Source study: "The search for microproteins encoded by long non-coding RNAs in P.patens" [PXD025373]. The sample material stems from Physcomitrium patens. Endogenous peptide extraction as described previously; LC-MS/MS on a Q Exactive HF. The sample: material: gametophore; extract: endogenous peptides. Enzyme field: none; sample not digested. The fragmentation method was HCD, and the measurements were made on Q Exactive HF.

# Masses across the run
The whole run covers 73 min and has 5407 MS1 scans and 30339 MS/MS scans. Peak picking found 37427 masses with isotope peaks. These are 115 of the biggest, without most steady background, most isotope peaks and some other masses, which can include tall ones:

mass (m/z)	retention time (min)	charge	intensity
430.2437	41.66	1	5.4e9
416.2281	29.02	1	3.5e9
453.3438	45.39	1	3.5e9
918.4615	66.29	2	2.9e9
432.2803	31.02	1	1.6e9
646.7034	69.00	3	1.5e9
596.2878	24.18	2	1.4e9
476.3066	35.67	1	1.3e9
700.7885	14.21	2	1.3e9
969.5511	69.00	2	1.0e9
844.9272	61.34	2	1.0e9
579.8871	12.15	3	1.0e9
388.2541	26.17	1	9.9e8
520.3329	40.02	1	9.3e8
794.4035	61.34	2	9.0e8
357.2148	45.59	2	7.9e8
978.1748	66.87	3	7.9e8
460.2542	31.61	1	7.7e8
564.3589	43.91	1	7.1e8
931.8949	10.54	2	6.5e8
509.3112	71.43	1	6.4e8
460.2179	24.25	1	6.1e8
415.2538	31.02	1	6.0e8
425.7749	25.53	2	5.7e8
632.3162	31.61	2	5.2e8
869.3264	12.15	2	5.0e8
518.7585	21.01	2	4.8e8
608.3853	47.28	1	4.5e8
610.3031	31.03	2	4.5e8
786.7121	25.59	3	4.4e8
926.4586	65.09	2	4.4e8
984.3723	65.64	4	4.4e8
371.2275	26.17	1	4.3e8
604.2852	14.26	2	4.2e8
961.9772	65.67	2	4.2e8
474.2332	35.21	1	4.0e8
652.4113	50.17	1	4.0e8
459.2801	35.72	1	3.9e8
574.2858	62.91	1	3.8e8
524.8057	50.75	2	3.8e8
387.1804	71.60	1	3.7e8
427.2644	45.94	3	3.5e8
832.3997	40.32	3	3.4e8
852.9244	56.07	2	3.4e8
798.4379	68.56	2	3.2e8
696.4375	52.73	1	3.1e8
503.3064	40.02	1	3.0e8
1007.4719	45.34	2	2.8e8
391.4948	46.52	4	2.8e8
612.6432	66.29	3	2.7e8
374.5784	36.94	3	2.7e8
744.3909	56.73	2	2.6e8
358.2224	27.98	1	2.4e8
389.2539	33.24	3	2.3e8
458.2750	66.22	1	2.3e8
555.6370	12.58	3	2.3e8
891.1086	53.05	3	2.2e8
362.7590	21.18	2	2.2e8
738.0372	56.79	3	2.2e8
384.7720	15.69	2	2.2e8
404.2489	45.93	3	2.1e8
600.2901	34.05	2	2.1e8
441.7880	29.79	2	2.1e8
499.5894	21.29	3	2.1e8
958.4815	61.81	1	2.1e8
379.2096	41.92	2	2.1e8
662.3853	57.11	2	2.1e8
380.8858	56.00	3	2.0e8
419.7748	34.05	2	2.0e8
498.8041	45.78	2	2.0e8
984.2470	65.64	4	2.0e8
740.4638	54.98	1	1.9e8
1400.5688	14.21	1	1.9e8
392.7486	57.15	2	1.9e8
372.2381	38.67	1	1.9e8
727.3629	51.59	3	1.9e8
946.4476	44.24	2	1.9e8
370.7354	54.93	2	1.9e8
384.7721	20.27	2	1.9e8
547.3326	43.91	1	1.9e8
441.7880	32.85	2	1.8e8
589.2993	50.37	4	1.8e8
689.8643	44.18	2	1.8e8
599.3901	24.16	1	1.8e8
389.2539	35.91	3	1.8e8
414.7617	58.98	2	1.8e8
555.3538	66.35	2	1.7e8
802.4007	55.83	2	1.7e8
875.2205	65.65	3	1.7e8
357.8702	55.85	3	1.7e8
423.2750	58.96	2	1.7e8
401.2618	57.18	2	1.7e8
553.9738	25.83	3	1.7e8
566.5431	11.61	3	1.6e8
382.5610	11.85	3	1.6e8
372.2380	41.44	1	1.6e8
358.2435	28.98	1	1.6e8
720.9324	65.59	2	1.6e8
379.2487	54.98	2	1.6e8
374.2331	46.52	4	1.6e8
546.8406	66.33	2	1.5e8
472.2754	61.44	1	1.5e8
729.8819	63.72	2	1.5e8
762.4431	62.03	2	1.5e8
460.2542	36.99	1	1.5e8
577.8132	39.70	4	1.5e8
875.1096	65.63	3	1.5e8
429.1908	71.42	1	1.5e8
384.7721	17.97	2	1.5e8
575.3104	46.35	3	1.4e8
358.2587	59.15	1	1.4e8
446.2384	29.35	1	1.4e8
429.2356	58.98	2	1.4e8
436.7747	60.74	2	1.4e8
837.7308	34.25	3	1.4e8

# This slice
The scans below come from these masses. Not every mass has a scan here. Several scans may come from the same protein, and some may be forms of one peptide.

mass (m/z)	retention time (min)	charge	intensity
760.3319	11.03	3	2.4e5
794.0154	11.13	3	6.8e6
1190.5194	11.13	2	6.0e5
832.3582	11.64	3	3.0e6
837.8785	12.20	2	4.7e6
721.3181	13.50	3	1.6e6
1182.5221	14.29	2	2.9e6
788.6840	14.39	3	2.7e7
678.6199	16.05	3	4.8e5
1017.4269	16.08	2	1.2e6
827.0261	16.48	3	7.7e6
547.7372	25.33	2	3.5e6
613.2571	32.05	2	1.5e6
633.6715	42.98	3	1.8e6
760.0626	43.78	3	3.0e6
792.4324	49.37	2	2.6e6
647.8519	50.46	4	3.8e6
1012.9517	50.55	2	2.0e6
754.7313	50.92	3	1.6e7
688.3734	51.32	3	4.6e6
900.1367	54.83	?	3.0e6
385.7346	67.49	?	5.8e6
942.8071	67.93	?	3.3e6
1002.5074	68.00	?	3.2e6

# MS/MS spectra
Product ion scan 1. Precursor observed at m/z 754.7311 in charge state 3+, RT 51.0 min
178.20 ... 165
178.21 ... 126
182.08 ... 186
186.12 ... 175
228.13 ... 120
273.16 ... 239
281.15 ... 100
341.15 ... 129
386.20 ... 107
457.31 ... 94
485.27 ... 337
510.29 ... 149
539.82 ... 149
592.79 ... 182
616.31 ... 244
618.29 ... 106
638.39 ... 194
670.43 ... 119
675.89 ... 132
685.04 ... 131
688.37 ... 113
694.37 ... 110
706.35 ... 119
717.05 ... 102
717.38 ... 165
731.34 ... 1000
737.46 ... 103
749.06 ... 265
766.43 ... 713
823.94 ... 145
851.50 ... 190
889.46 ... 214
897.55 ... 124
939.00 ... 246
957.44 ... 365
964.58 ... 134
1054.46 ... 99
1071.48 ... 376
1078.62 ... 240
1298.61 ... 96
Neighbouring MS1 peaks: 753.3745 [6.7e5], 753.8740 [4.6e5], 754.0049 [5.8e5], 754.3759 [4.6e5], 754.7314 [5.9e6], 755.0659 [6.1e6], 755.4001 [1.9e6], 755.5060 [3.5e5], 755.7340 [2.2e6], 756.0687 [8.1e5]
Likeliest peptide: [+42.0106]-ASGKVMDPENLNLNVKKTVY - 0.99
Peak identities: 182.08 -> y1 | 186.12 -> internal GK | 228.13 -> internal NL | 273.16 -> internal SGK | 281.15 -> y2 | 341.15 -> internal PEN | 386.20 -> b4 | 457.31 -> internal VKKT | 485.27 -> b5 | 510.29 -> y4 | 539.82 -> y9^2 | 592.79 -> b11^2 | 616.31 -> b6 | 638.39 -> y5 | 706.35 -> b13^2 | 717.05 -> y19^3 | 717.38 -> y19^3 isotope | 731.34 -> b7 | 737.46 -> y6 | 749.06 -> precursor-17^3 | 766.43 -> y13^2 | 823.94 -> y14^2 | 851.50 -> y7 | 889.46 -> y15^2 | 939.00 -> y16^2 | 957.44 -> b9 | 964.58 -> y8 | 1054.46 -> b10-17 | 1071.48 -> b10 | 1078.62 -> y9 | 1298.61 -> b12

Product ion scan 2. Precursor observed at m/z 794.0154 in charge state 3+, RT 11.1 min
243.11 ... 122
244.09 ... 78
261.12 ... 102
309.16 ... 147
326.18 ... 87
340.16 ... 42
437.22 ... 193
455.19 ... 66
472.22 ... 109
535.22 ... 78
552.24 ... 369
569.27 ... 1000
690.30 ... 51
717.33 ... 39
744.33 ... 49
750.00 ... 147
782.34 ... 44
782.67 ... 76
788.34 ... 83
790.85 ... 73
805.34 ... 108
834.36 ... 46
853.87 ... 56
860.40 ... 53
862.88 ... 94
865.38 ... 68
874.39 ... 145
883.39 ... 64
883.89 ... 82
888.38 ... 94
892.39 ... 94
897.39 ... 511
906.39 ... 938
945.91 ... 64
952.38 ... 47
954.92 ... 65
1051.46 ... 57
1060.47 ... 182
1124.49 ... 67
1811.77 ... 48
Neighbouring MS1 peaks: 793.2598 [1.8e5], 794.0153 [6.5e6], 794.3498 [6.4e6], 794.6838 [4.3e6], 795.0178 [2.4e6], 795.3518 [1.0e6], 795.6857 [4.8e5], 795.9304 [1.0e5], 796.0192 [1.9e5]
Likeliest peptide: TTKEDDAVSRGSGEM[+15.9949]SGSPPNQN - 0.90
Peak identities: 243.11 -> y2-18 | 244.09 -> y2-17 | 261.12 -> y2 | 309.16 -> internal PPN | 340.16 -> internal PNQ | 437.22 -> internal PPNQ | 455.19 -> y4-17 | 472.22 -> y4 | 552.24 -> y5-17 | 569.27 -> y5 | 690.30 -> b6 | 717.33 -> b14^2 | 782.34 -> y8-18 | 788.34 -> precursor-17^3 | 790.85 -> b15^2 | 834.36 -> b16^2 | 853.87 -> b17-18^2 | 860.40 -> b8 | 862.88 -> b17^2 | 883.39 -> y9-64 | 897.39 -> b18-18^2 | 906.39 -> b18^2 | 945.91 -> b19-18^2 | 954.92 -> b19^2 | 1051.46 -> b21-18^2 | 1060.47 -> b21^2 | 1124.49 -> b22^2 | 1811.77 -> b18

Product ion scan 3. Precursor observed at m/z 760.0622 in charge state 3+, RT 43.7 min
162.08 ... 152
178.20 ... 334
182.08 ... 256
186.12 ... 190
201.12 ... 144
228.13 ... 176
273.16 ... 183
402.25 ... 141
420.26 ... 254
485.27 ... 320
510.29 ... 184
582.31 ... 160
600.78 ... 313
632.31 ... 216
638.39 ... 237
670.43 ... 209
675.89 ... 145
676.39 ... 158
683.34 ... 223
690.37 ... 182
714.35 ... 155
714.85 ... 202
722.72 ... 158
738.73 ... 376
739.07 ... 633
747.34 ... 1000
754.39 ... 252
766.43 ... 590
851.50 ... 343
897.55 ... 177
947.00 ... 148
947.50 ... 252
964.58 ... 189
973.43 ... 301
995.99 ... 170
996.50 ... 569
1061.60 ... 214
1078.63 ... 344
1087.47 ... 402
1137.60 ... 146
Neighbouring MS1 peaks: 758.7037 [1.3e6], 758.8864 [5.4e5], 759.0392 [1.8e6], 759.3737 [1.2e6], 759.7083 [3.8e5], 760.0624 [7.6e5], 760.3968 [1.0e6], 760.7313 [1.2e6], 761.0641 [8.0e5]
Relative to scan 1, the neutral mass is about 15.99 Da heavier. Shared peaks include that scan's b5, y1, y4, y5, y7, y8, y9 and y13^2. Shifted by that mass, divided by the ion's charge: scan 1's b6 to 632.31, b7 to 747.34, b9 to 973.43, b10 to 1087.47, b11^2 to 600.78.
Likeliest peptide: [+42.0106]-ASGKVM[+15.9949]DPENLNLNVKKTVY - 0.99
Peak identities: 182.08 -> y1 | 186.12 -> internal GK | 201.12 -> internal TV | 228.13 -> internal NL | 273.16 -> internal SGK | 485.27 -> b5 | 510.29 -> y4 | 600.78 -> b11^2 | 632.31 -> b6 | 638.39 -> y5 | 683.34 -> b7-64 | 714.35 -> b13^2 | 714.85 -> b13^2 isotope | 738.73 -> precursor-64^3 | 739.07 -> precursor-64^3 isotope | 747.34 -> b7 | 754.39 -> precursor-17^3 | 766.43 -> y13^2 | 851.50 -> y7 | 947.00 -> y16^2 | 947.50 -> y16^2 isotope | 964.58 -> y8 | 973.43 -> b9 | 1061.60 -> y9-17 | 1078.63 -> y9 | 1087.47 -> b10

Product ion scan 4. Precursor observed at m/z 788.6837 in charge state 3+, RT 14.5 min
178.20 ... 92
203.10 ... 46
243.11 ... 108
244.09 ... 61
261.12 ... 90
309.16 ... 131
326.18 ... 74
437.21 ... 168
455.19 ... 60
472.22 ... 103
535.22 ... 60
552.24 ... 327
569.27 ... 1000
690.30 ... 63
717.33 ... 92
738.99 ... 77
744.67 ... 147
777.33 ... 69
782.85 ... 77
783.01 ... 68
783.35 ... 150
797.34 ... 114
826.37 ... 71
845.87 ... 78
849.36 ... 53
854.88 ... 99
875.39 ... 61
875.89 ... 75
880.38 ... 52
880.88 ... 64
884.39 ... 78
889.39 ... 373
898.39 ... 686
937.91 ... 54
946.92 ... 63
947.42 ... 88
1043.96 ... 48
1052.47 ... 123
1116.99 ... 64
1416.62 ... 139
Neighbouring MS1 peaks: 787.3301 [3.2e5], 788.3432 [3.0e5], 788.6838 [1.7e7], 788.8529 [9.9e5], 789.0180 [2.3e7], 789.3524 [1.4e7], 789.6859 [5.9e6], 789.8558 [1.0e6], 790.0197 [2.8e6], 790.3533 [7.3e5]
Compared with scan 2, this peptide measures about 16.00 Da lighter. The peaks in common include that scan's b6, b14^2, y2, y4 and y5. Shifted by that mass, divided by the ion's charge: scan 2's b15^2 to 782.85, b16^2 to 826.37, b17^2 to 854.88, b18^2 to 898.39, b19^2 to 946.92.
Likeliest peptide: TTKEDDAVSRGSGEMSGSPPNQN - 0.90
Peak identities: 203.10 -> b2 | 243.11 -> y2-18 | 244.09 -> y2-17 | 261.12 -> y2 | 309.16 -> internal PPN | 437.21 -> internal PPNQ | 455.19 -> y4-17 | 472.22 -> y4 | 552.24 -> y5-17 | 569.27 -> y5 | 690.30 -> b6 | 717.33 -> b14^2 | 782.85 -> b15^2 | 783.01 -> precursor-17^3 | 783.35 -> precursor-17^3 isotope | 826.37 -> b16^2 | 845.87 -> b17-18^2 | 854.88 -> b17^2 | 889.39 -> b18-18^2 | 898.39 -> b18^2 | 937.91 -> b19-18^2 | 946.92 -> b19^2 | 947.42 -> b19^2 isotope | 1043.96 -> b21-17^2 | 1052.47 -> b21^2 | 1416.62 -> b14-17

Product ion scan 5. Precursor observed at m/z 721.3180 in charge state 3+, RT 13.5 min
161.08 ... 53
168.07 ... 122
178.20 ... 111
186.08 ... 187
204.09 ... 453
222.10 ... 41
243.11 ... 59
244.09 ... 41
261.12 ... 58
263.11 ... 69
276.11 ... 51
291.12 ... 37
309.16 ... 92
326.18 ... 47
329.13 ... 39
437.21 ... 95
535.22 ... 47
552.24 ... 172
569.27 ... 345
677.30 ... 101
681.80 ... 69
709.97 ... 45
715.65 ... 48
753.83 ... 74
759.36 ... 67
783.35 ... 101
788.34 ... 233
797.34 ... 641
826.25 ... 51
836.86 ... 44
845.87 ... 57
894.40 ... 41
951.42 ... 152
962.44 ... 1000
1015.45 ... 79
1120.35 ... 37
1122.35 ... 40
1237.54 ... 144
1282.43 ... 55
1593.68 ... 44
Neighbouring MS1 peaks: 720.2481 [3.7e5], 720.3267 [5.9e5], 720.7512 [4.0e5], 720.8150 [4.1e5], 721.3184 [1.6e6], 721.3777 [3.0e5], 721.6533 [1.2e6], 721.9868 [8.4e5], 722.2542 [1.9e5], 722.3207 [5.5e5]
Relative to scan 4, the neutral mass is about 202.10 Da lighter. Shared peaks include that scan's y2 and y5. Moved by the same mass, divided by the ion's charge: that scan's b15^2 to 681.80 (b13^2 here), b17^2 to 753.83 (b15^2 here), b18^2 to 797.34 (b16^2 here), b19^2 to 845.87 (b17^2 here), b21^2 to 951.42 (b19^2 here).
Likeliest peptide: KEDDAVSRGSGEMSGSPPNQN - 0.90
Peak identities: 243.11 -> y2-18 | 244.09 -> y2-17 | 261.12 -> y2 | 309.16 -> internal PPN | 437.21 -> internal PPNQ | 552.24 -> y5-17 | 569.27 -> y5 | 681.80 -> b13^2 | 715.65 -> precursor-17^3 | 753.83 -> b15^2 | 788.34 -> b16-18^2 | 797.34 -> b16^2 | 836.86 -> b17-18^2 | 845.87 -> b17^2 | 894.40 -> b18^2 | 951.42 -> b19^2 | 1015.45 -> b20^2 | 1593.68 -> b16

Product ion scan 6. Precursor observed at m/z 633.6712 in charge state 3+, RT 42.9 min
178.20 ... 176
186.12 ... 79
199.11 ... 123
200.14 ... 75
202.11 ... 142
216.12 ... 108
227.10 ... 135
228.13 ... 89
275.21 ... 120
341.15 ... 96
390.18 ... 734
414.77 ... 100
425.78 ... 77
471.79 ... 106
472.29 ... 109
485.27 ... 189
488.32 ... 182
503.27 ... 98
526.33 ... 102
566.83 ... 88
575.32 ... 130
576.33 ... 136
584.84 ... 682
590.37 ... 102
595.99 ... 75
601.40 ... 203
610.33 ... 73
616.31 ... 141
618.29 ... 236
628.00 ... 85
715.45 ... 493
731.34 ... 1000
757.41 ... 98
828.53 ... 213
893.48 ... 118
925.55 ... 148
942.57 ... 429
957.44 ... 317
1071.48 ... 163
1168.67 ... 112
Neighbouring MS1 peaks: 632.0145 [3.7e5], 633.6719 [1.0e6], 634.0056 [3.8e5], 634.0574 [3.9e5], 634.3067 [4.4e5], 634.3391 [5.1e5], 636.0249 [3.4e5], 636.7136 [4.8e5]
Relative to scan 1, this peptide measures about 363.18 Da lighter. Recurring here: that scan's b5, b6, b7, b9 and b10. Moved by the same mass, divided by the ion's charge: scan 1's y5 to 275.21 (y2 here), y7 to 488.32 (y4 here), y8 to 601.40 (y5 here), y9 to 715.45 (y6 here), y13^2 to 584.84 (y10^2 here).
Likeliest peptide: [+42.0106]-ASGKVMDPENLNLNVKK - 0.99
Peak identities: 186.12 -> internal GK | 199.11 -> internal PE-28 | 200.14 -> internal NL-28 | 227.10 -> internal PE | 228.13 -> internal NL | 275.21 -> y2 | 341.15 -> internal PEN | 414.77 -> y7^2 | 471.79 -> y8^2 | 472.29 -> y8^2 isotope | 485.27 -> b5 | 488.32 -> y4 | 576.33 -> y10-17^2 | 584.84 -> y10^2 | 595.99 -> y16^3 | 601.40 -> y5 | 616.31 -> b6 | 628.00 -> precursor-17^3 | 715.45 -> y6 | 731.34 -> b7 | 757.41 -> y13^2 | 828.53 -> y7 | 893.48 -> y16^2 | 925.55 -> y8-17 | 942.57 -> y8 | 957.44 -> b9 | 1071.48 -> b10 | 1168.67 -> y10

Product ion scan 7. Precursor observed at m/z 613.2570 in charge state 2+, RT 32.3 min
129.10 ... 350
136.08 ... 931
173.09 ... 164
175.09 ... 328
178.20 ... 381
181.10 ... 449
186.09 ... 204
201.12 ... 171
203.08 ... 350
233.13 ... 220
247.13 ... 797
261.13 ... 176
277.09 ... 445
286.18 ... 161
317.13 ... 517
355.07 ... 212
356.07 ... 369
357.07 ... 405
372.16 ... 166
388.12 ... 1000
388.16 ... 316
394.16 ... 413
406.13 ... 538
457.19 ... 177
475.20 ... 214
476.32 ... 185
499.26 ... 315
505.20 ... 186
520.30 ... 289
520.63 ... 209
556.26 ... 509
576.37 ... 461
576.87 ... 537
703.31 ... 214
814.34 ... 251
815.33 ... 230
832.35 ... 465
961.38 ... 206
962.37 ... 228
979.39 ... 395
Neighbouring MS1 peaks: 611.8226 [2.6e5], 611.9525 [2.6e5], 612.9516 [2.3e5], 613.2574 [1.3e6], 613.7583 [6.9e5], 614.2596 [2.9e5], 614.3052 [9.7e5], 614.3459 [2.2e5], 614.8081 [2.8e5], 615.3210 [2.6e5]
Likeliest peptide: MANASVEEM[+15.9949]LD - 0.99
Peak identities: 175.09 -> a2 | 186.09 -> internal AN | 203.08 -> b2 | 233.13 -> internal M[+15.9949]L-28 | 247.13 -> y2 | 261.13 -> internal M[+15.9949]L | 277.09 -> internal EM[+15.9949] | 317.13 -> b3 | 388.12 -> internal EEM[+15.9949]-18 | 388.16 -> b4 | 394.16 -> y3 | 406.13 -> internal EEM[+15.9949] | 457.19 -> b5-18 | 475.20 -> b5 | 505.20 -> y4-18 | 556.26 -> b6-18 | 703.31 -> b7 | 814.34 -> b8-18 | 815.33 -> b8-17 | 832.35 -> b8 | 961.38 -> b9-18 | 962.37 -> b9-17 | 979.39 -> b9

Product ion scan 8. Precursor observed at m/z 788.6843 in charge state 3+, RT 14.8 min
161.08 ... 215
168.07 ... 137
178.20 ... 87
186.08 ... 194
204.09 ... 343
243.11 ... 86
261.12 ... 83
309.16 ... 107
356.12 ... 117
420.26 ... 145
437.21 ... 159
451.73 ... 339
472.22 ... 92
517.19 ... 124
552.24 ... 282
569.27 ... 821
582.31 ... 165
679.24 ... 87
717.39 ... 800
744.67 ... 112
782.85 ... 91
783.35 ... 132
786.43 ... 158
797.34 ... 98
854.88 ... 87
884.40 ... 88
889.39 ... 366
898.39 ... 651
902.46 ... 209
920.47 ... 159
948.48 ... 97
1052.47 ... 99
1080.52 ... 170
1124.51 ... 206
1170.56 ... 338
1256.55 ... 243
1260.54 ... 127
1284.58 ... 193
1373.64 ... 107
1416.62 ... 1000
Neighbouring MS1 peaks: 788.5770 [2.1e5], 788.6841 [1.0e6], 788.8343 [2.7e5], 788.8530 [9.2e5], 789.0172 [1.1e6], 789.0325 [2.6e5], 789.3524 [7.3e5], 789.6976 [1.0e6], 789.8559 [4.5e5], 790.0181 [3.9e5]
Same precursor as scan 4 and at about the same time. Recurring here: that scan's b15^2, b17^2, b18^2, b21^2, y2, y4 and y5.
Likeliest peptide: TTKEDDAVSRGSGEMSGSPPNQN - 0.60; or something else - 0.40
Peak identities: 243.11 -> y2-18 | 261.12 -> y2 | 309.16 -> internal PPN | 437.21 -> internal PPNQ | 472.22 -> y4 | 552.24 -> y5-17 | 569.27 -> y5 | 782.85 -> b15^2 | 783.35 -> b15^2 isotope | 854.88 -> b17^2 | 889.39 -> b18-18^2 | 898.39 -> b18^2 | 1052.47 -> b21^2 | 1416.62 -> b14-17

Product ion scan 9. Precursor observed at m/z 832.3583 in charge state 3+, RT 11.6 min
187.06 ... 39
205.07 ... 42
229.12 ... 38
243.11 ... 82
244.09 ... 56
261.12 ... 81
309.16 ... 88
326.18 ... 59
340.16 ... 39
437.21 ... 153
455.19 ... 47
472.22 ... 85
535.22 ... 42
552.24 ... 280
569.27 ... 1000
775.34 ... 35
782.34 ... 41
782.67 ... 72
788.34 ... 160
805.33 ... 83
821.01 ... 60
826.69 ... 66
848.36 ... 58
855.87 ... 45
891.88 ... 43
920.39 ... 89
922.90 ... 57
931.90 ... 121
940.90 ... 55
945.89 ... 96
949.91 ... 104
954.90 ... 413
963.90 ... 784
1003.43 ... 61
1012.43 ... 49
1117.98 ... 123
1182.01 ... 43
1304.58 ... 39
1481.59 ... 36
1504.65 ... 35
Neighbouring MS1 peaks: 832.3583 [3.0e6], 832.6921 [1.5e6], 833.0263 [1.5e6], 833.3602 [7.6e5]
Compared with scan 2, this peptide measures about 115.03 Da heavier. Shared peaks include that scan's y2, y4 and y5. Shifted by that mass, divided by the ion's charge: scan 2's b15^2 to 848.36 (b16^2 here), b16^2 to 891.88 (b17^2 here), b17^2 to 920.39 (b18^2 here), b18^2 to 963.90 (b19^2 here), b19^2 to 1012.43 (b20^2 here).
Likeliest peptide: DTTKEDDAVSRGSGEM[+15.9949]SGSPPNQN - 0.90
Peak identities: 243.11 -> y2-18 | 244.09 -> y2-17 | 261.12 -> y2 | 309.16 -> internal PPN | 340.16 -> internal PNQ | 437.21 -> internal PPNQ | 455.19 -> y4-17 | 472.22 -> y4 | 552.24 -> y5-17 | 569.27 -> y5 | 782.34 -> y8-18 | 826.69 -> precursor-17^3 | 848.36 -> b16^2 | 891.88 -> b17^2 | 920.39 -> b18^2 | 954.90 -> b19-18^2 | 963.90 -> b19^2 | 1003.43 -> b20-18^2 | 1012.43 -> b20^2 | 1117.98 -> b22^2 | 1182.01 -> b23^2

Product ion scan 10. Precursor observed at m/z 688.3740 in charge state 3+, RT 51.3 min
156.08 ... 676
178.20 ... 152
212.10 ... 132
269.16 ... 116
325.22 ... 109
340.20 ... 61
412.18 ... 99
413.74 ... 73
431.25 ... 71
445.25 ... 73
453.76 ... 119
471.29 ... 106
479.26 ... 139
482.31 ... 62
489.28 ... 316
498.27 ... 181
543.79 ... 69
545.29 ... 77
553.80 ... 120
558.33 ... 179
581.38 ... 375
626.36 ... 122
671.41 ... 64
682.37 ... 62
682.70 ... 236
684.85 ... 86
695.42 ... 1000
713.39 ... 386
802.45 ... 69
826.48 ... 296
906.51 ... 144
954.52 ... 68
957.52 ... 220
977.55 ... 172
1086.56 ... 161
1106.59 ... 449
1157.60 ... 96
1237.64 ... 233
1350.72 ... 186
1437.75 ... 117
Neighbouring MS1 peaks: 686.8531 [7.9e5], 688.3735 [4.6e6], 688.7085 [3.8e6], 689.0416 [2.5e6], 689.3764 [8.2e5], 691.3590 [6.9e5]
Likeliest peptide: [+42.0106]-AIRVVNPNAEMLSKSAALH - 0.99
Peak identities: 156.08 -> y1 | 212.10 -> internal NP | 269.16 -> y2 | 340.20 -> y3 | 412.18 -> internal PNAE | 413.74 -> y8^2 | 445.25 -> b8-17^2 | 453.76 -> b8^2 | 479.26 -> y9^2 | 482.31 -> b4 | 489.28 -> b9^2 | 498.27 -> y5 | 543.79 -> y10^2 | 545.29 -> b10-17^2 | 553.80 -> b10^2 | 581.38 -> b5 | 626.36 -> y6 | 682.37 -> precursor-18^3 | 682.70 -> precursor-17^3 | 684.85 -> y13^2 | 695.42 -> b6 | 713.39 -> y7 | 826.48 -> y8 | 906.51 -> b8 | 954.52 -> b18^2 | 957.52 -> y9 | 977.55 -> b9 | 1086.56 -> y10 | 1106.59 -> b10 | 1157.60 -> y11 | 1237.64 -> b11 | 1350.72 -> b12 | 1437.75 -> b13

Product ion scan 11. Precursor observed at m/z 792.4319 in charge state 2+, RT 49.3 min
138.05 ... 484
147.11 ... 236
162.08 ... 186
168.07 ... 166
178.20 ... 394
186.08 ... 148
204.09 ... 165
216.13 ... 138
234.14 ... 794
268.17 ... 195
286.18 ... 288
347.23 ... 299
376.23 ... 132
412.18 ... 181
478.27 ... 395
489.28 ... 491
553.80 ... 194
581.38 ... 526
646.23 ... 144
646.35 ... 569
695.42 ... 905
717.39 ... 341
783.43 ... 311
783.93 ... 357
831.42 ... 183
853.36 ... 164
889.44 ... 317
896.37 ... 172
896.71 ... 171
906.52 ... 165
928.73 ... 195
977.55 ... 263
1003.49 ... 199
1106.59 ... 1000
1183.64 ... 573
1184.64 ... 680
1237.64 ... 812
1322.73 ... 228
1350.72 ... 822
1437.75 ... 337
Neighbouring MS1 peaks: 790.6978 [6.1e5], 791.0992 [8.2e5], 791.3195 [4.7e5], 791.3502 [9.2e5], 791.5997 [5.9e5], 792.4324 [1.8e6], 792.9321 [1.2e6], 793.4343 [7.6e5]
Compared with scan 10, this peptide measures about 479.25 Da lighter. Shared peaks include that scan's b8, b9, b9^2, b10, b10^2, b11, b12 and b13. Shifted by that mass: that scan's y6 to 147.11 (y1 here), y7 to 234.14 (y2 here), y8 to 347.23 (y3 here), y9 to 478.27 (y4 here).
Likeliest peptide: [+42.0106]-AIRVVNPNAEMLSK - 0.99
Peak identities: 147.11 -> y1 | 216.13 -> y2-18 | 234.14 -> y2 | 347.23 -> y3 | 412.18 -> internal PNAE | 478.27 -> y4 | 489.28 -> b9^2 | 553.80 -> b10^2 | 581.38 -> b5 | 695.42 -> b6 | 783.43 -> precursor-18^2 | 783.93 -> precursor-17^2 | 889.44 -> y8 | 906.52 -> b8 | 977.55 -> b9 | 1003.49 -> y9 | 1106.59 -> b10 | 1237.64 -> b11 | 1322.73 -> a12 | 1350.72 -> b12 | 1437.75 -> b13

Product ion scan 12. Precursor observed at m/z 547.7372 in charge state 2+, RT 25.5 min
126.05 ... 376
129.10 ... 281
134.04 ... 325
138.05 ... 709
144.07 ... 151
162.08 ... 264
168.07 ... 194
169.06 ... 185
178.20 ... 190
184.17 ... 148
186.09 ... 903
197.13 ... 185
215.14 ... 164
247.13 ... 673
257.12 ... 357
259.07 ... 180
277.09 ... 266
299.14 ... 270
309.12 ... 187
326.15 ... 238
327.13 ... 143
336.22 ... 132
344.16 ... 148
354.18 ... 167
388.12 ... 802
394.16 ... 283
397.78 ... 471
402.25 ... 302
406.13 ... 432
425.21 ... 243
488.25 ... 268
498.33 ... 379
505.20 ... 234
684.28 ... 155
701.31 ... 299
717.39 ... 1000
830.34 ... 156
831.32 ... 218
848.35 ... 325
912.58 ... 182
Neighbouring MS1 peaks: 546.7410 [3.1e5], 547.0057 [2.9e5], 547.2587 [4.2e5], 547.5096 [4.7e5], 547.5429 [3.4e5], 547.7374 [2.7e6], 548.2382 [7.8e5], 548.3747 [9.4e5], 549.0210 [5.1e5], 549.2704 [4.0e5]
Compared with scan 7, this peptide measures about 131.04 Da lighter. The peaks in common include scan 7's y2 and y3. Shifted by that mass: scan 7's b3 to 186.09 (b2 here), b4 to 257.12 (b3 here), b5 to 344.16 (b4 here), b8 to 701.31 (b7 here), b9 to 848.35 (b8 here).
Likeliest peptide: ANASVEEM[+15.9949]LD - 0.99
Peak identities: 134.04 -> y1 | 169.06 -> b2-17 | 186.09 -> b2 | 247.13 -> y2 | 257.12 -> b3 | 326.15 -> b4-18 | 327.13 -> b4-17 | 344.16 -> b4 | 388.12 -> internal EEM[+15.9949]-18 | 394.16 -> y3 | 406.13 -> internal EEM[+15.9949] | 425.21 -> b5-18 | 505.20 -> y4-18 | 684.28 -> b7-17 | 701.31 -> b7 | 830.34 -> b8-18 | 831.32 -> b8-17 | 848.35 -> b8

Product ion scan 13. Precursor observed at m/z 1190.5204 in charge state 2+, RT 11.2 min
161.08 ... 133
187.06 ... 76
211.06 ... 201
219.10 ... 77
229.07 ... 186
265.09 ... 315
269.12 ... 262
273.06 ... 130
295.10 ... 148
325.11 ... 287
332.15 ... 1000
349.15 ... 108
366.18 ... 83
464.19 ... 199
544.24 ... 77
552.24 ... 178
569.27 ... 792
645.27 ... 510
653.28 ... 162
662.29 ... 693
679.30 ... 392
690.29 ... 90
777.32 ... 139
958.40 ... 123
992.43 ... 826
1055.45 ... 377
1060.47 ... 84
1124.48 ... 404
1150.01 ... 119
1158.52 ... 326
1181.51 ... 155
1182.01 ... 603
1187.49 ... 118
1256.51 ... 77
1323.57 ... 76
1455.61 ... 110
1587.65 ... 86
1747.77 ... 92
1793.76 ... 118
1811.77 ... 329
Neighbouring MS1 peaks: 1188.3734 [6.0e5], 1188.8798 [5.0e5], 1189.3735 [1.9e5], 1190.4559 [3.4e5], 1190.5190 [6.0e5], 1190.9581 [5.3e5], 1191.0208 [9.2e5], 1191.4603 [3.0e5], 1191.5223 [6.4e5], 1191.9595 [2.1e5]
The same neutral mass as scan 2, in a different charge state and at about the same time. Recurring here: scan 2's b6, b18, b21^2 and y5.
Likeliest peptide: TTKEDDAVSRGSGEM[+15.9949]SGSPPNQN - 0.60; or something else - 0.40
Peak identities: 552.24 -> y5-17 | 569.27 -> y5 | 690.29 -> b6 | 1060.47 -> b21^2 | 1158.52 -> precursor-64^2 | 1181.51 -> precursor-18^2 | 1182.01 -> precursor-17^2 | 1747.77 -> b18-64 | 1793.76 -> b18-18 | 1811.77 -> b18

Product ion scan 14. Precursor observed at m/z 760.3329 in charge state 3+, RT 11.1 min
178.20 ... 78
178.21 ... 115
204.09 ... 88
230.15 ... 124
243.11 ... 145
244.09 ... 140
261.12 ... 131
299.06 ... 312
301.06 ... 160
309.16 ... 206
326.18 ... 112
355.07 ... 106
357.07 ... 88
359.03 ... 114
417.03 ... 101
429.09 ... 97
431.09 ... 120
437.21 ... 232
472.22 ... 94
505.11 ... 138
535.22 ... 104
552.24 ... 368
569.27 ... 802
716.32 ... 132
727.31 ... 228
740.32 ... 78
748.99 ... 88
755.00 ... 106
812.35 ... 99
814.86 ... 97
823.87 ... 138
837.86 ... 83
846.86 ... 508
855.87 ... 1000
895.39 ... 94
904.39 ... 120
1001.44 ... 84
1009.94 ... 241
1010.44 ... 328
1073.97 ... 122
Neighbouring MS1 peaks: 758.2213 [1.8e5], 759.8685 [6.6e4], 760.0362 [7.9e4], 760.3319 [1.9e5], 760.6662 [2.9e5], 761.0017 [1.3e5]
Compared with scan 2, this peptide measures about 101.05 Da lighter. Shared peaks include scan 2's y2, y4 and y5. Moved by the same mass, divided by the ion's charge: that scan's b15^2 to 740.32 (b14^2 here), b17^2 to 812.35 (b16^2 here), b18^2 to 855.87 (b17^2 here), b19^2 to 904.39 (b18^2 here), b21^2 to 1009.94 (b20^2 here).
Likeliest peptide: TKEDDAVSRGSGEM[+15.9949]SGSPPNQN - 0.90
Peak identities: 230.15 -> b2 | 243.11 -> y2-18 | 244.09 -> y2-17 | 261.12 -> y2 | 309.16 -> internal PPN | 437.21 -> internal PPNQ | 472.22 -> y4 | 552.24 -> y5-17 | 569.27 -> y5 | 740.32 -> b14^2 | 812.35 -> b16^2 | 846.86 -> b17-18^2 | 855.87 -> b17^2 | 895.39 -> b18-18^2 | 904.39 -> b18^2 | 1009.94 -> b20^2 | 1010.44 -> b20^2 isotope | 1073.97 -> b21^2

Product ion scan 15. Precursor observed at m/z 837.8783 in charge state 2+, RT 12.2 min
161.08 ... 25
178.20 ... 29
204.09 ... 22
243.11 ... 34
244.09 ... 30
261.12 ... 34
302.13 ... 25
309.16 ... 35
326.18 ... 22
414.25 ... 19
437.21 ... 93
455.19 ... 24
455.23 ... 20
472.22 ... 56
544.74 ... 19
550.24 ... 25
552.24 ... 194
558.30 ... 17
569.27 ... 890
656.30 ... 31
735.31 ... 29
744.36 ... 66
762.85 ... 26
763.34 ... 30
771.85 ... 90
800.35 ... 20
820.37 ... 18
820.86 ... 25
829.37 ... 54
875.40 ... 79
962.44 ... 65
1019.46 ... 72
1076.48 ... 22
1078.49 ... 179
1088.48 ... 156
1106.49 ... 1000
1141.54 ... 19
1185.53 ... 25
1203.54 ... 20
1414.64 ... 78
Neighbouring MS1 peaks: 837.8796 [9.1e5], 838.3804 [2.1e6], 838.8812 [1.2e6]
Relative to scan 5, the neutral mass is about 487.19 Da lighter. The peaks in common include that scan's y2 and y5. Shifted by that mass, divided by the ion's charge: that scan's b16 to 1106.49 (b12 here), b20^2 to 771.85 (b16^2 here).
Likeliest peptide: AVSRGSGEMSGSPPNQN - 0.99
Peak identities: 243.11 -> y2-18 | 244.09 -> y2-17 | 261.12 -> y2 | 309.16 -> internal PPN | 414.25 -> b4 | 437.21 -> internal PPNQ | 455.19 -> y4-17 | 472.22 -> y4 | 544.74 -> b12-18^2 | 552.24 -> y5-17 | 558.30 -> b6 | 569.27 -> y5 | 656.30 -> y6 | 744.36 -> b8 | 762.85 -> b16-18^2 | 763.34 -> b16-17^2 | 771.85 -> b16^2 | 800.35 -> y8 | 829.37 -> precursor-17^2 | 875.40 -> b9 | 962.44 -> b10 | 1019.46 -> b11 | 1078.49 -> a12 | 1088.48 -> b12-18 | 1106.49 -> b12 | 1185.53 -> b13-18 | 1203.54 -> b13 | 1414.64 -> b15

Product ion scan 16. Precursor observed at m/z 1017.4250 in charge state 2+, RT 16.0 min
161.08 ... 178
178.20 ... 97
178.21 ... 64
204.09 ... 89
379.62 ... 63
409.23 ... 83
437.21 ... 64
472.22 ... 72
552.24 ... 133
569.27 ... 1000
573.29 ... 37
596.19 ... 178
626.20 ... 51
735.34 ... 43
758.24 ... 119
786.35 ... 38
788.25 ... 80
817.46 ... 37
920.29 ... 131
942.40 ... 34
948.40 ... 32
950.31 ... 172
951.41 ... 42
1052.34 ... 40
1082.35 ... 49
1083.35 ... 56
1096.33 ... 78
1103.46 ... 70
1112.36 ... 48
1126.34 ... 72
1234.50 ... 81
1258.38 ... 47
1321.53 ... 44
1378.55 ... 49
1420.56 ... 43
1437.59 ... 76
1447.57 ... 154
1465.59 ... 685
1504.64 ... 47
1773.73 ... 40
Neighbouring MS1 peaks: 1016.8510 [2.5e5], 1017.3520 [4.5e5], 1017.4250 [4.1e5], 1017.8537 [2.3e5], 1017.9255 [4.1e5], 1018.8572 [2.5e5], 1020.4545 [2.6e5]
Compared with scan 5, the neutral mass is about 128.10 Da lighter. Recurring here: scan 5's y5. Moved by the same mass, divided by the ion's charge: that scan's b16 to 1465.59 (b15 here), b20^2 to 951.41 (b19^2 here).
Likeliest peptide: EDDAVSRGSGEMSGSPPNQN - 0.90
Peak identities: 437.21 -> internal PPNQ | 472.22 -> y4 | 569.27 -> y5 | 942.40 -> b19-18^2 | 951.41 -> b19^2 | 1103.46 -> b11 | 1234.50 -> b12 | 1321.53 -> b13 | 1378.55 -> b14 | 1437.59 -> a15 | 1447.57 -> b15-18 | 1465.59 -> b15 | 1504.64 -> y15 | 1773.73 -> b18

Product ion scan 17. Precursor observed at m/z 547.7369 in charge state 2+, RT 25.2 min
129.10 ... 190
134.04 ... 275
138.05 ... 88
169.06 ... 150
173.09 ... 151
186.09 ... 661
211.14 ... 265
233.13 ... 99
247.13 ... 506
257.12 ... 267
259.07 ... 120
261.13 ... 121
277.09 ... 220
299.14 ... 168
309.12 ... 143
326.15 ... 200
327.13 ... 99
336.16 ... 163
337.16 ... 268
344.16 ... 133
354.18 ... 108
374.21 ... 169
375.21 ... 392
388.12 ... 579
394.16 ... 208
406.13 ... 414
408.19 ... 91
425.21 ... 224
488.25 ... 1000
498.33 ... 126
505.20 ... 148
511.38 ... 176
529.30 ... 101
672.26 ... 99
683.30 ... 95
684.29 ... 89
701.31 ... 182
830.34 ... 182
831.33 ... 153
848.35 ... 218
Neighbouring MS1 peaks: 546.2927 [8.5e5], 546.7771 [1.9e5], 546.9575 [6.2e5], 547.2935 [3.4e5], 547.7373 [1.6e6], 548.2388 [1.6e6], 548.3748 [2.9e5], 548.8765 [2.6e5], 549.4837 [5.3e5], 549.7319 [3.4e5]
The same precursor as scan 12 and at about the same time. Shared peaks include scan 12's b2, b3, b4, b7, b8, y1, y2 and y3.
Likeliest peptide: ANASVEEM[+15.9949]LD - 0.99
Peak identities: 134.04 -> y1 | 169.06 -> b2-17 | 186.09 -> b2 | 233.13 -> internal M[+15.9949]L-28 | 247.13 -> y2 | 257.12 -> b3 | 259.07 -> internal EM[+15.9949]-18 | 261.13 -> internal M[+15.9949]L | 277.09 -> internal EM[+15.9949] | 326.15 -> b4-18 | 327.13 -> b4-17 | 344.16 -> b4 | 388.12 -> internal EEM[+15.9949]-18 | 394.16 -> y3 | 406.13 -> internal EEM[+15.9949] | 425.21 -> b5-18 | 505.20 -> y4-18 | 683.30 -> b7-18 | 684.29 -> b7-17 | 701.31 -> b7 | 830.34 -> b8-18 | 831.33 -> b8-17 | 848.35 -> b8

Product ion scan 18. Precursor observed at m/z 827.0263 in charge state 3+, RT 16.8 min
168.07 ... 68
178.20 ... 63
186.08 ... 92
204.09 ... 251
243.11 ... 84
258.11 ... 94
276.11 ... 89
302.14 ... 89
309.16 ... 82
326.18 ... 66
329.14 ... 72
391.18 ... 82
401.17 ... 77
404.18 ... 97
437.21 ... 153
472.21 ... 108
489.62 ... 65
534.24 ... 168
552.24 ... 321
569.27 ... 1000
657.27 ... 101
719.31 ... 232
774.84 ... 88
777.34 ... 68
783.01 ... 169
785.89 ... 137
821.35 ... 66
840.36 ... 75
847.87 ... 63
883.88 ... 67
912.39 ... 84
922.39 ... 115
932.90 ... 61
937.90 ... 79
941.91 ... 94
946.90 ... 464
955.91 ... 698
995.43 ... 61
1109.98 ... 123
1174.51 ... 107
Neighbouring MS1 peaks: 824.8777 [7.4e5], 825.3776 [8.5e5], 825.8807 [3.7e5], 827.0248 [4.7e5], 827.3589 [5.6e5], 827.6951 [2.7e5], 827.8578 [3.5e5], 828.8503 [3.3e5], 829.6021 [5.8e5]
Relative to scan 9, the neutral mass is about 16.00 Da lighter. Recurring here: scan 9's y4 and y5. Moved by the same mass, divided by the ion's charge: that scan's b16^2 to 840.36, b17^2 to 883.88, b18^2 to 912.39, b19^2 to 955.91, b22^2 to 1109.98.
Likeliest peptide: DTTKEDDAVSRGSGEMSGSPPNQN - 0.90
Peak identities: 243.11 -> y2-18 | 309.16 -> internal PPN | 401.17 -> internal DDAV | 437.21 -> internal PPNQ | 472.21 -> y4 | 552.24 -> y5-17 | 569.27 -> y5 | 774.84 -> b15^2 | 821.35 -> precursor-17^3 | 840.36 -> b16^2 | 883.88 -> b17^2 | 912.39 -> b18^2 | 946.90 -> b19-18^2 | 955.91 -> b19^2 | 995.43 -> b20-18^2 | 1109.98 -> b22^2

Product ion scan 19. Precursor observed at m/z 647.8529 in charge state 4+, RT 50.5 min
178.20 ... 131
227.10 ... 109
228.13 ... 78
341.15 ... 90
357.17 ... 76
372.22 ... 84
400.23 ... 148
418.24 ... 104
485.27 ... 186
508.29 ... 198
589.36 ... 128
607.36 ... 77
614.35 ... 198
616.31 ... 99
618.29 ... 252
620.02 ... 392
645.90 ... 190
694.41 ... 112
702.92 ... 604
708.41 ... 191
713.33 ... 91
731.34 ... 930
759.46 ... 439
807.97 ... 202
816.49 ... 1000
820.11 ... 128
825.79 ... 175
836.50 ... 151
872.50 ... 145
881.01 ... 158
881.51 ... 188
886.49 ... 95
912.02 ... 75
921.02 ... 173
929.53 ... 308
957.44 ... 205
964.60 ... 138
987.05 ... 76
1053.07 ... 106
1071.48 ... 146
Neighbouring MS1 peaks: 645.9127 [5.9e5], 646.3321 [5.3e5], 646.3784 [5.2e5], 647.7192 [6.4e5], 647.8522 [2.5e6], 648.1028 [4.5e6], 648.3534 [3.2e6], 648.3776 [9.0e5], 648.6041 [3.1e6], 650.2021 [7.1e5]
Relative to scan 1, the neutral mass is about 326.21 Da heavier. Shared peaks include that scan's b5, b6, b7, b9 and b10. Moved by the same mass, divided by the ion's charge: that scan's y1 to 508.29 (y4 here), y2 to 607.36 (y5 here), y4 to 836.50 (y7 here), y5 to 964.60 (y8 here), y9^2 to 702.92 (y12^2 here).
Likeliest peptide: [+42.0106]-ASGKVMDPENLNLNVKKTVYAVR - 0.99
Peak identities: 227.10 -> internal PE | 228.13 -> internal NL | 341.15 -> internal PEN | 357.17 -> b7-18^2 | 372.22 -> internal SGKV | 485.27 -> b5 | 508.29 -> y4 | 589.36 -> y10^2 | 607.36 -> y5 | 616.31 -> b6 | 620.02 -> y16^3 | 645.90 -> y11^2 | 694.41 -> y12-17^2 | 702.92 -> y12^2 | 708.41 -> y6 | 713.33 -> b7-18 | 731.34 -> b7 | 759.46 -> y13^2 | 807.97 -> y14-17^2 | 816.49 -> y14^2 | 825.79 -> y22^3 | 836.50 -> y7 | 872.50 -> y15-17^2 | 881.01 -> y15^2 | 881.51 -> y15^2 isotope | 921.02 -> y16-17^2 | 929.53 -> y16^2 | 957.44 -> b9 | 964.60 -> y8 | 987.05 -> y17^2 | 1071.48 -> b10

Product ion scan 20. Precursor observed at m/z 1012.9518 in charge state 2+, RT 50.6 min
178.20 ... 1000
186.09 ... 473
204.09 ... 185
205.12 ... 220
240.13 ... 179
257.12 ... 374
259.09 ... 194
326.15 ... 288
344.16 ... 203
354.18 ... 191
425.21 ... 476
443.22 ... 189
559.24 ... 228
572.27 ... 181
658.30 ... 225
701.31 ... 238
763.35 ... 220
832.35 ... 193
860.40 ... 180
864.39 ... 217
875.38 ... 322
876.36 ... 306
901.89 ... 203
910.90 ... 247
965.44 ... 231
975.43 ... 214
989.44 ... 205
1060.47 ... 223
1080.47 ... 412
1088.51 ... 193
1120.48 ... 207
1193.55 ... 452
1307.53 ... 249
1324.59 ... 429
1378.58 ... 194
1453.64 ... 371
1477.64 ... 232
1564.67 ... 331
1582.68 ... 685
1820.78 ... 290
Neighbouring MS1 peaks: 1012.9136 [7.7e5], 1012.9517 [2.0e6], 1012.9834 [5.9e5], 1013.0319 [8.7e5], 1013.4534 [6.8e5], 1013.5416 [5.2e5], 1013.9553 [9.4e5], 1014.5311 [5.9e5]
Compared with scan 12, the neutral mass is about 930.43 Da heavier. Shared peaks include scan 12's b2, b3, b4 and b7. Moved by the same mass: that scan's y3 to 1324.59 (y12 here).
Likeliest peptide: ANASVEEMLDTTKEDDAVS - 0.99
Peak identities: 186.09 -> b2 | 205.12 -> y2 | 257.12 -> b3 | 259.09 -> internal EE | 326.15 -> b4-18 | 344.16 -> b4 | 425.21 -> b5-18 | 443.22 -> b5 | 572.27 -> b6 | 701.31 -> b7 | 763.35 -> y7 | 832.35 -> b8 | 864.39 -> y8 | 875.38 -> b16^2 | 901.89 -> b17-18^2 | 910.90 -> b17^2 | 965.44 -> y9 | 1060.47 -> b10 | 1080.47 -> y10 | 1193.55 -> y11 | 1324.59 -> y12 | 1453.64 -> y13 | 1564.67 -> y14-18 | 1582.68 -> y14 | 1820.78 -> b17

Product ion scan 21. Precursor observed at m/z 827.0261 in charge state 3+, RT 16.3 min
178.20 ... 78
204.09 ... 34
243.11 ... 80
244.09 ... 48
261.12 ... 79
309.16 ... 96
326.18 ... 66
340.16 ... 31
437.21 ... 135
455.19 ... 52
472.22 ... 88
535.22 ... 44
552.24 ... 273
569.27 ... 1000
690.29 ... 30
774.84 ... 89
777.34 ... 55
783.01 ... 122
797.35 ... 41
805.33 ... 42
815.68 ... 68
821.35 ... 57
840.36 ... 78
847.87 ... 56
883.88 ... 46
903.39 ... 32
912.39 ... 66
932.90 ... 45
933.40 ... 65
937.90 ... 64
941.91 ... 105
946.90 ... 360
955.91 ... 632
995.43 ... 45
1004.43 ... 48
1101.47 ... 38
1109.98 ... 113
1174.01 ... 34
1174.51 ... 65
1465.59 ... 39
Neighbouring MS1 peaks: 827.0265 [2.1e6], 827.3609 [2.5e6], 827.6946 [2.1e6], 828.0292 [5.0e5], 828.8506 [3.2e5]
The same precursor as scan 18. Shared peaks include scan 18's b15^2, b16^2, b17^2, b18^2, b19^2, b22^2, y4 and y5.
Likeliest peptide: DTTKEDDAVSRGSGEMSGSPPNQN - 0.90
Peak identities: 243.11 -> y2-18 | 244.09 -> y2-17 | 261.12 -> y2 | 309.16 -> internal PPN | 340.16 -> internal PNQ | 437.21 -> internal PPNQ | 455.19 -> y4-17 | 472.22 -> y4 | 552.24 -> y5-17 | 569.27 -> y5 | 690.29 -> b6 | 774.84 -> b15^2 | 805.33 -> b7 | 821.35 -> precursor-17^3 | 840.36 -> b16^2 | 883.88 -> b17^2 | 903.39 -> b18-18^2 | 912.39 -> b18^2 | 946.90 -> b19-18^2 | 955.91 -> b19^2 | 995.43 -> b20-18^2 | 1004.43 -> b20^2 | 1101.47 -> b22-17^2 | 1109.98 -> b22^2 | 1174.01 -> b23^2 | 1174.51 -> b23^2 isotope

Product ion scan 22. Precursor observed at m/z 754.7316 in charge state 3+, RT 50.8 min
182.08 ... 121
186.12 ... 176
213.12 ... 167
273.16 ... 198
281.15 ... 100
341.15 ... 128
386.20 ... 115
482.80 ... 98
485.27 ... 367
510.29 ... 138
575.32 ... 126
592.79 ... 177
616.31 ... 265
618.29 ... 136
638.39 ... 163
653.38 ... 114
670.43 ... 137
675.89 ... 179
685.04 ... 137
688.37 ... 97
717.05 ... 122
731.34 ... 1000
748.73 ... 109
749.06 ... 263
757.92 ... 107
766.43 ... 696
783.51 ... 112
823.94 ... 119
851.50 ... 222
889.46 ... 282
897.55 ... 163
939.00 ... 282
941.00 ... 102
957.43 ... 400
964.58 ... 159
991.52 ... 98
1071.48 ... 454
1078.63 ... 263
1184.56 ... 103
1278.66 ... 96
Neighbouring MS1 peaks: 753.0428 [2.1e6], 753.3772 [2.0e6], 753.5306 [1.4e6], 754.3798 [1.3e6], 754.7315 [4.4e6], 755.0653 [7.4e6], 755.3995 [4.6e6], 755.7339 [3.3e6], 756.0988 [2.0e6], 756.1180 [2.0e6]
The same precursor as scan 1 and at about the same time. The peaks in common include that scan's y7, y8, y9, y13^2, y14^2, y15^2, y16^2 and y19^3.
Likeliest peptide: [+42.0106]-ASGKVMDPENLNLNVKKTVY - 0.99
Peak identities: 182.08 -> y1 | 186.12 -> internal GK | 273.16 -> internal SGK | 281.15 -> y2 | 341.15 -> internal PEN | 386.20 -> b4 | 482.80 -> y8^2 | 485.27 -> b5 | 510.29 -> y4 | 592.79 -> b11^2 | 616.31 -> b6 | 638.39 -> y5 | 653.38 -> y11^2 | 717.05 -> y19^3 | 731.34 -> b7 | 748.73 -> precursor-18^3 | 749.06 -> precursor-17^3 | 757.92 -> y13-17^2 | 766.43 -> y13^2 | 823.94 -> y14^2 | 851.50 -> y7 | 889.46 -> y15^2 | 939.00 -> y16^2 | 941.00 -> b17^2 | 957.43 -> b9 | 964.58 -> y8 | 991.52 -> b18^2 | 1071.48 -> b10 | 1078.63 -> y9 | 1184.56 -> b11

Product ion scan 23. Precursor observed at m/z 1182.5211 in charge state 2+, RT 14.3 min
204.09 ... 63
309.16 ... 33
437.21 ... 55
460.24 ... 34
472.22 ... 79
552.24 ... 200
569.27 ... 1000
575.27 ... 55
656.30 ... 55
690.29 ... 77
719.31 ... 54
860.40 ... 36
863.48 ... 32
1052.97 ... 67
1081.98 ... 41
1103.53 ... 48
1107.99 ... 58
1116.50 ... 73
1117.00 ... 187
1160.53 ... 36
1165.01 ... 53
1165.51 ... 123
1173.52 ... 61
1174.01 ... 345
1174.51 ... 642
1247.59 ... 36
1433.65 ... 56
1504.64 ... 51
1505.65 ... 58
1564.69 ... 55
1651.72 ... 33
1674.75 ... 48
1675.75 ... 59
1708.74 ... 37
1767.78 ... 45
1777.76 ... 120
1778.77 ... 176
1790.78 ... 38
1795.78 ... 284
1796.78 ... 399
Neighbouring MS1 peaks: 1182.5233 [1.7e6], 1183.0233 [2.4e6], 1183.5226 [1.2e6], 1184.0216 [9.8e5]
Same neutral mass as scan 4, in a different charge state and at about the same time. The peaks in common include that scan's b6, y4 and y5.
Likeliest peptide: TTKEDDAVSRGSGEMSGSPPNQN - 0.99
Peak identities: 309.16 -> internal PPN | 437.21 -> internal PPNQ | 460.24 -> b4 | 472.22 -> y4 | 552.24 -> y5-17 | 569.27 -> y5 | 575.27 -> b5 | 656.30 -> y6 | 690.29 -> b6 | 860.40 -> b8 | 1103.53 -> b10 | 1107.99 -> b22-17^2 | 1116.50 -> b22^2 | 1117.00 -> b22^2 isotope | 1173.52 -> precursor-18^2 | 1174.01 -> precursor-17^2 | 1174.51 -> precursor-17^2 isotope | 1247.59 -> b12 | 1433.65 -> b14 | 1504.64 -> y15 | 1505.65 -> y15 isotope | 1564.69 -> b15 | 1651.72 -> b16 | 1674.75 -> y17 | 1675.75 -> y17 isotope | 1708.74 -> b17 | 1767.78 -> a18 | 1777.76 -> b18-18 | 1778.77 -> b18-18 isotope | 1795.78 -> b18 | 1796.78 -> b18 isotope

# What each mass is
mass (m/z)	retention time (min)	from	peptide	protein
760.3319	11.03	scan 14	TKEDDAVSRGSGEM[+15.9949]SGSPPNQN	Rubredoxin-like domain-containing protein (A9RGA3)
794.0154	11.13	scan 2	TTKEDDAVSRGSGEM[+15.9949]SGSPPNQN	Rubredoxin-like domain-containing protein (A9RGA3)
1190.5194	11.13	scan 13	TTKEDDAVSRGSGEM[+15.9949]SGSPPNQN (uncertain)	Rubredoxin-like domain-containing protein (A9RGA3), if the peptide is right
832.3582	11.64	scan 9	DTTKEDDAVSRGSGEM[+15.9949]SGSPPNQN	Rubredoxin-like domain-containing protein (A9RGA3)
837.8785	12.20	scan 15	AVSRGSGEMSGSPPNQN	Rubredoxin-like domain-containing protein (A9RGA3)
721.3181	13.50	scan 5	KEDDAVSRGSGEMSGSPPNQN	Rubredoxin-like domain-containing protein (A9RGA3)
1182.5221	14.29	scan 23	TTKEDDAVSRGSGEMSGSPPNQN	Rubredoxin-like domain-containing protein (A9RGA3)
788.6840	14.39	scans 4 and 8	TTKEDDAVSRGSGEMSGSPPNQN	Rubredoxin-like domain-containing protein (A9RGA3)
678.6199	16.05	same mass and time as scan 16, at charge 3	EDDAVSRGSGEMSGSPPNQN	Rubredoxin-like domain-containing protein (A9RGA3)
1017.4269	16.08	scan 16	EDDAVSRGSGEMSGSPPNQN	Rubredoxin-like domain-containing protein (A9RGA3)
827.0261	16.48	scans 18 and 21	DTTKEDDAVSRGSGEMSGSPPNQN	Rubredoxin-like domain-containing protein (A9RGA3)
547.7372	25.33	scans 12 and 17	ANASVEEM[+15.9949]LD	Rubredoxin-like domain-containing protein (A9RGA3)
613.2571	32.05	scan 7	MANASVEEM[+15.9949]LD	Rubredoxin-like domain-containing protein (A9RGA3)
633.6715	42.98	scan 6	[+42.0106]-ASGKVMDPENLNLNVKK	Aminotransferase class I/classII large domain-containing protein (A9SC63)
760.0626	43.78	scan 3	[+42.0106]-ASGKVM[+15.9949]DPENLNLNVKKTVY	Aminotransferase class I/classII large domain-containing protein (A9SC63)
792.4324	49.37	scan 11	[+42.0106]-AIRVVNPNAEMLSK	Uncharacterized protein (A9SYM5)
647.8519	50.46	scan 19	[+42.0106]-ASGKVMDPENLNLNVKKTVYAVR	Aminotransferase class I/classII large domain-containing protein (A9SC63)
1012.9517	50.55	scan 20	ANASVEEMLDTTKEDDAVS	Rubredoxin-like domain-containing protein (A9RGA3)
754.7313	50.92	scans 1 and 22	[+42.0106]-ASGKVMDPENLNLNVKKTVY	Aminotransferase class I/classII large domain-containing protein (A9SC63)
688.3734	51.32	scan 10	[+42.0106]-AIRVVNPNAEMLSKSAALH	Uncharacterized protein (A9SYM5)
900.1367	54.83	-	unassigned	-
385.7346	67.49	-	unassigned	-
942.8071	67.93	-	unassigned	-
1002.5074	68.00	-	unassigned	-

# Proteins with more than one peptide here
- Scans 1, 3, 6, 19 and 22: 3 peptides of Aminotransferase class I/classII large domain-containing protein (LOC112282312, A9SC63). These scans cover residues 2-24 of its 480 residues.
- Scans 2, 4, 5, 7, 9, 12, 14, 15, 16, 17, 18, 20, 21 and 23: 9 peptides of Rubredoxin-like domain-containing protein (LOC112279162, A9RGA3). These scans cover residues 144-177 of its 177 residues. Scans 8 and 13 may belong here too.
- Scans 10 and 11: 2 peptides of Uncharacterized protein (LOC112288798, A9SYM5). These scans cover residues 2-20 of its 534 residues.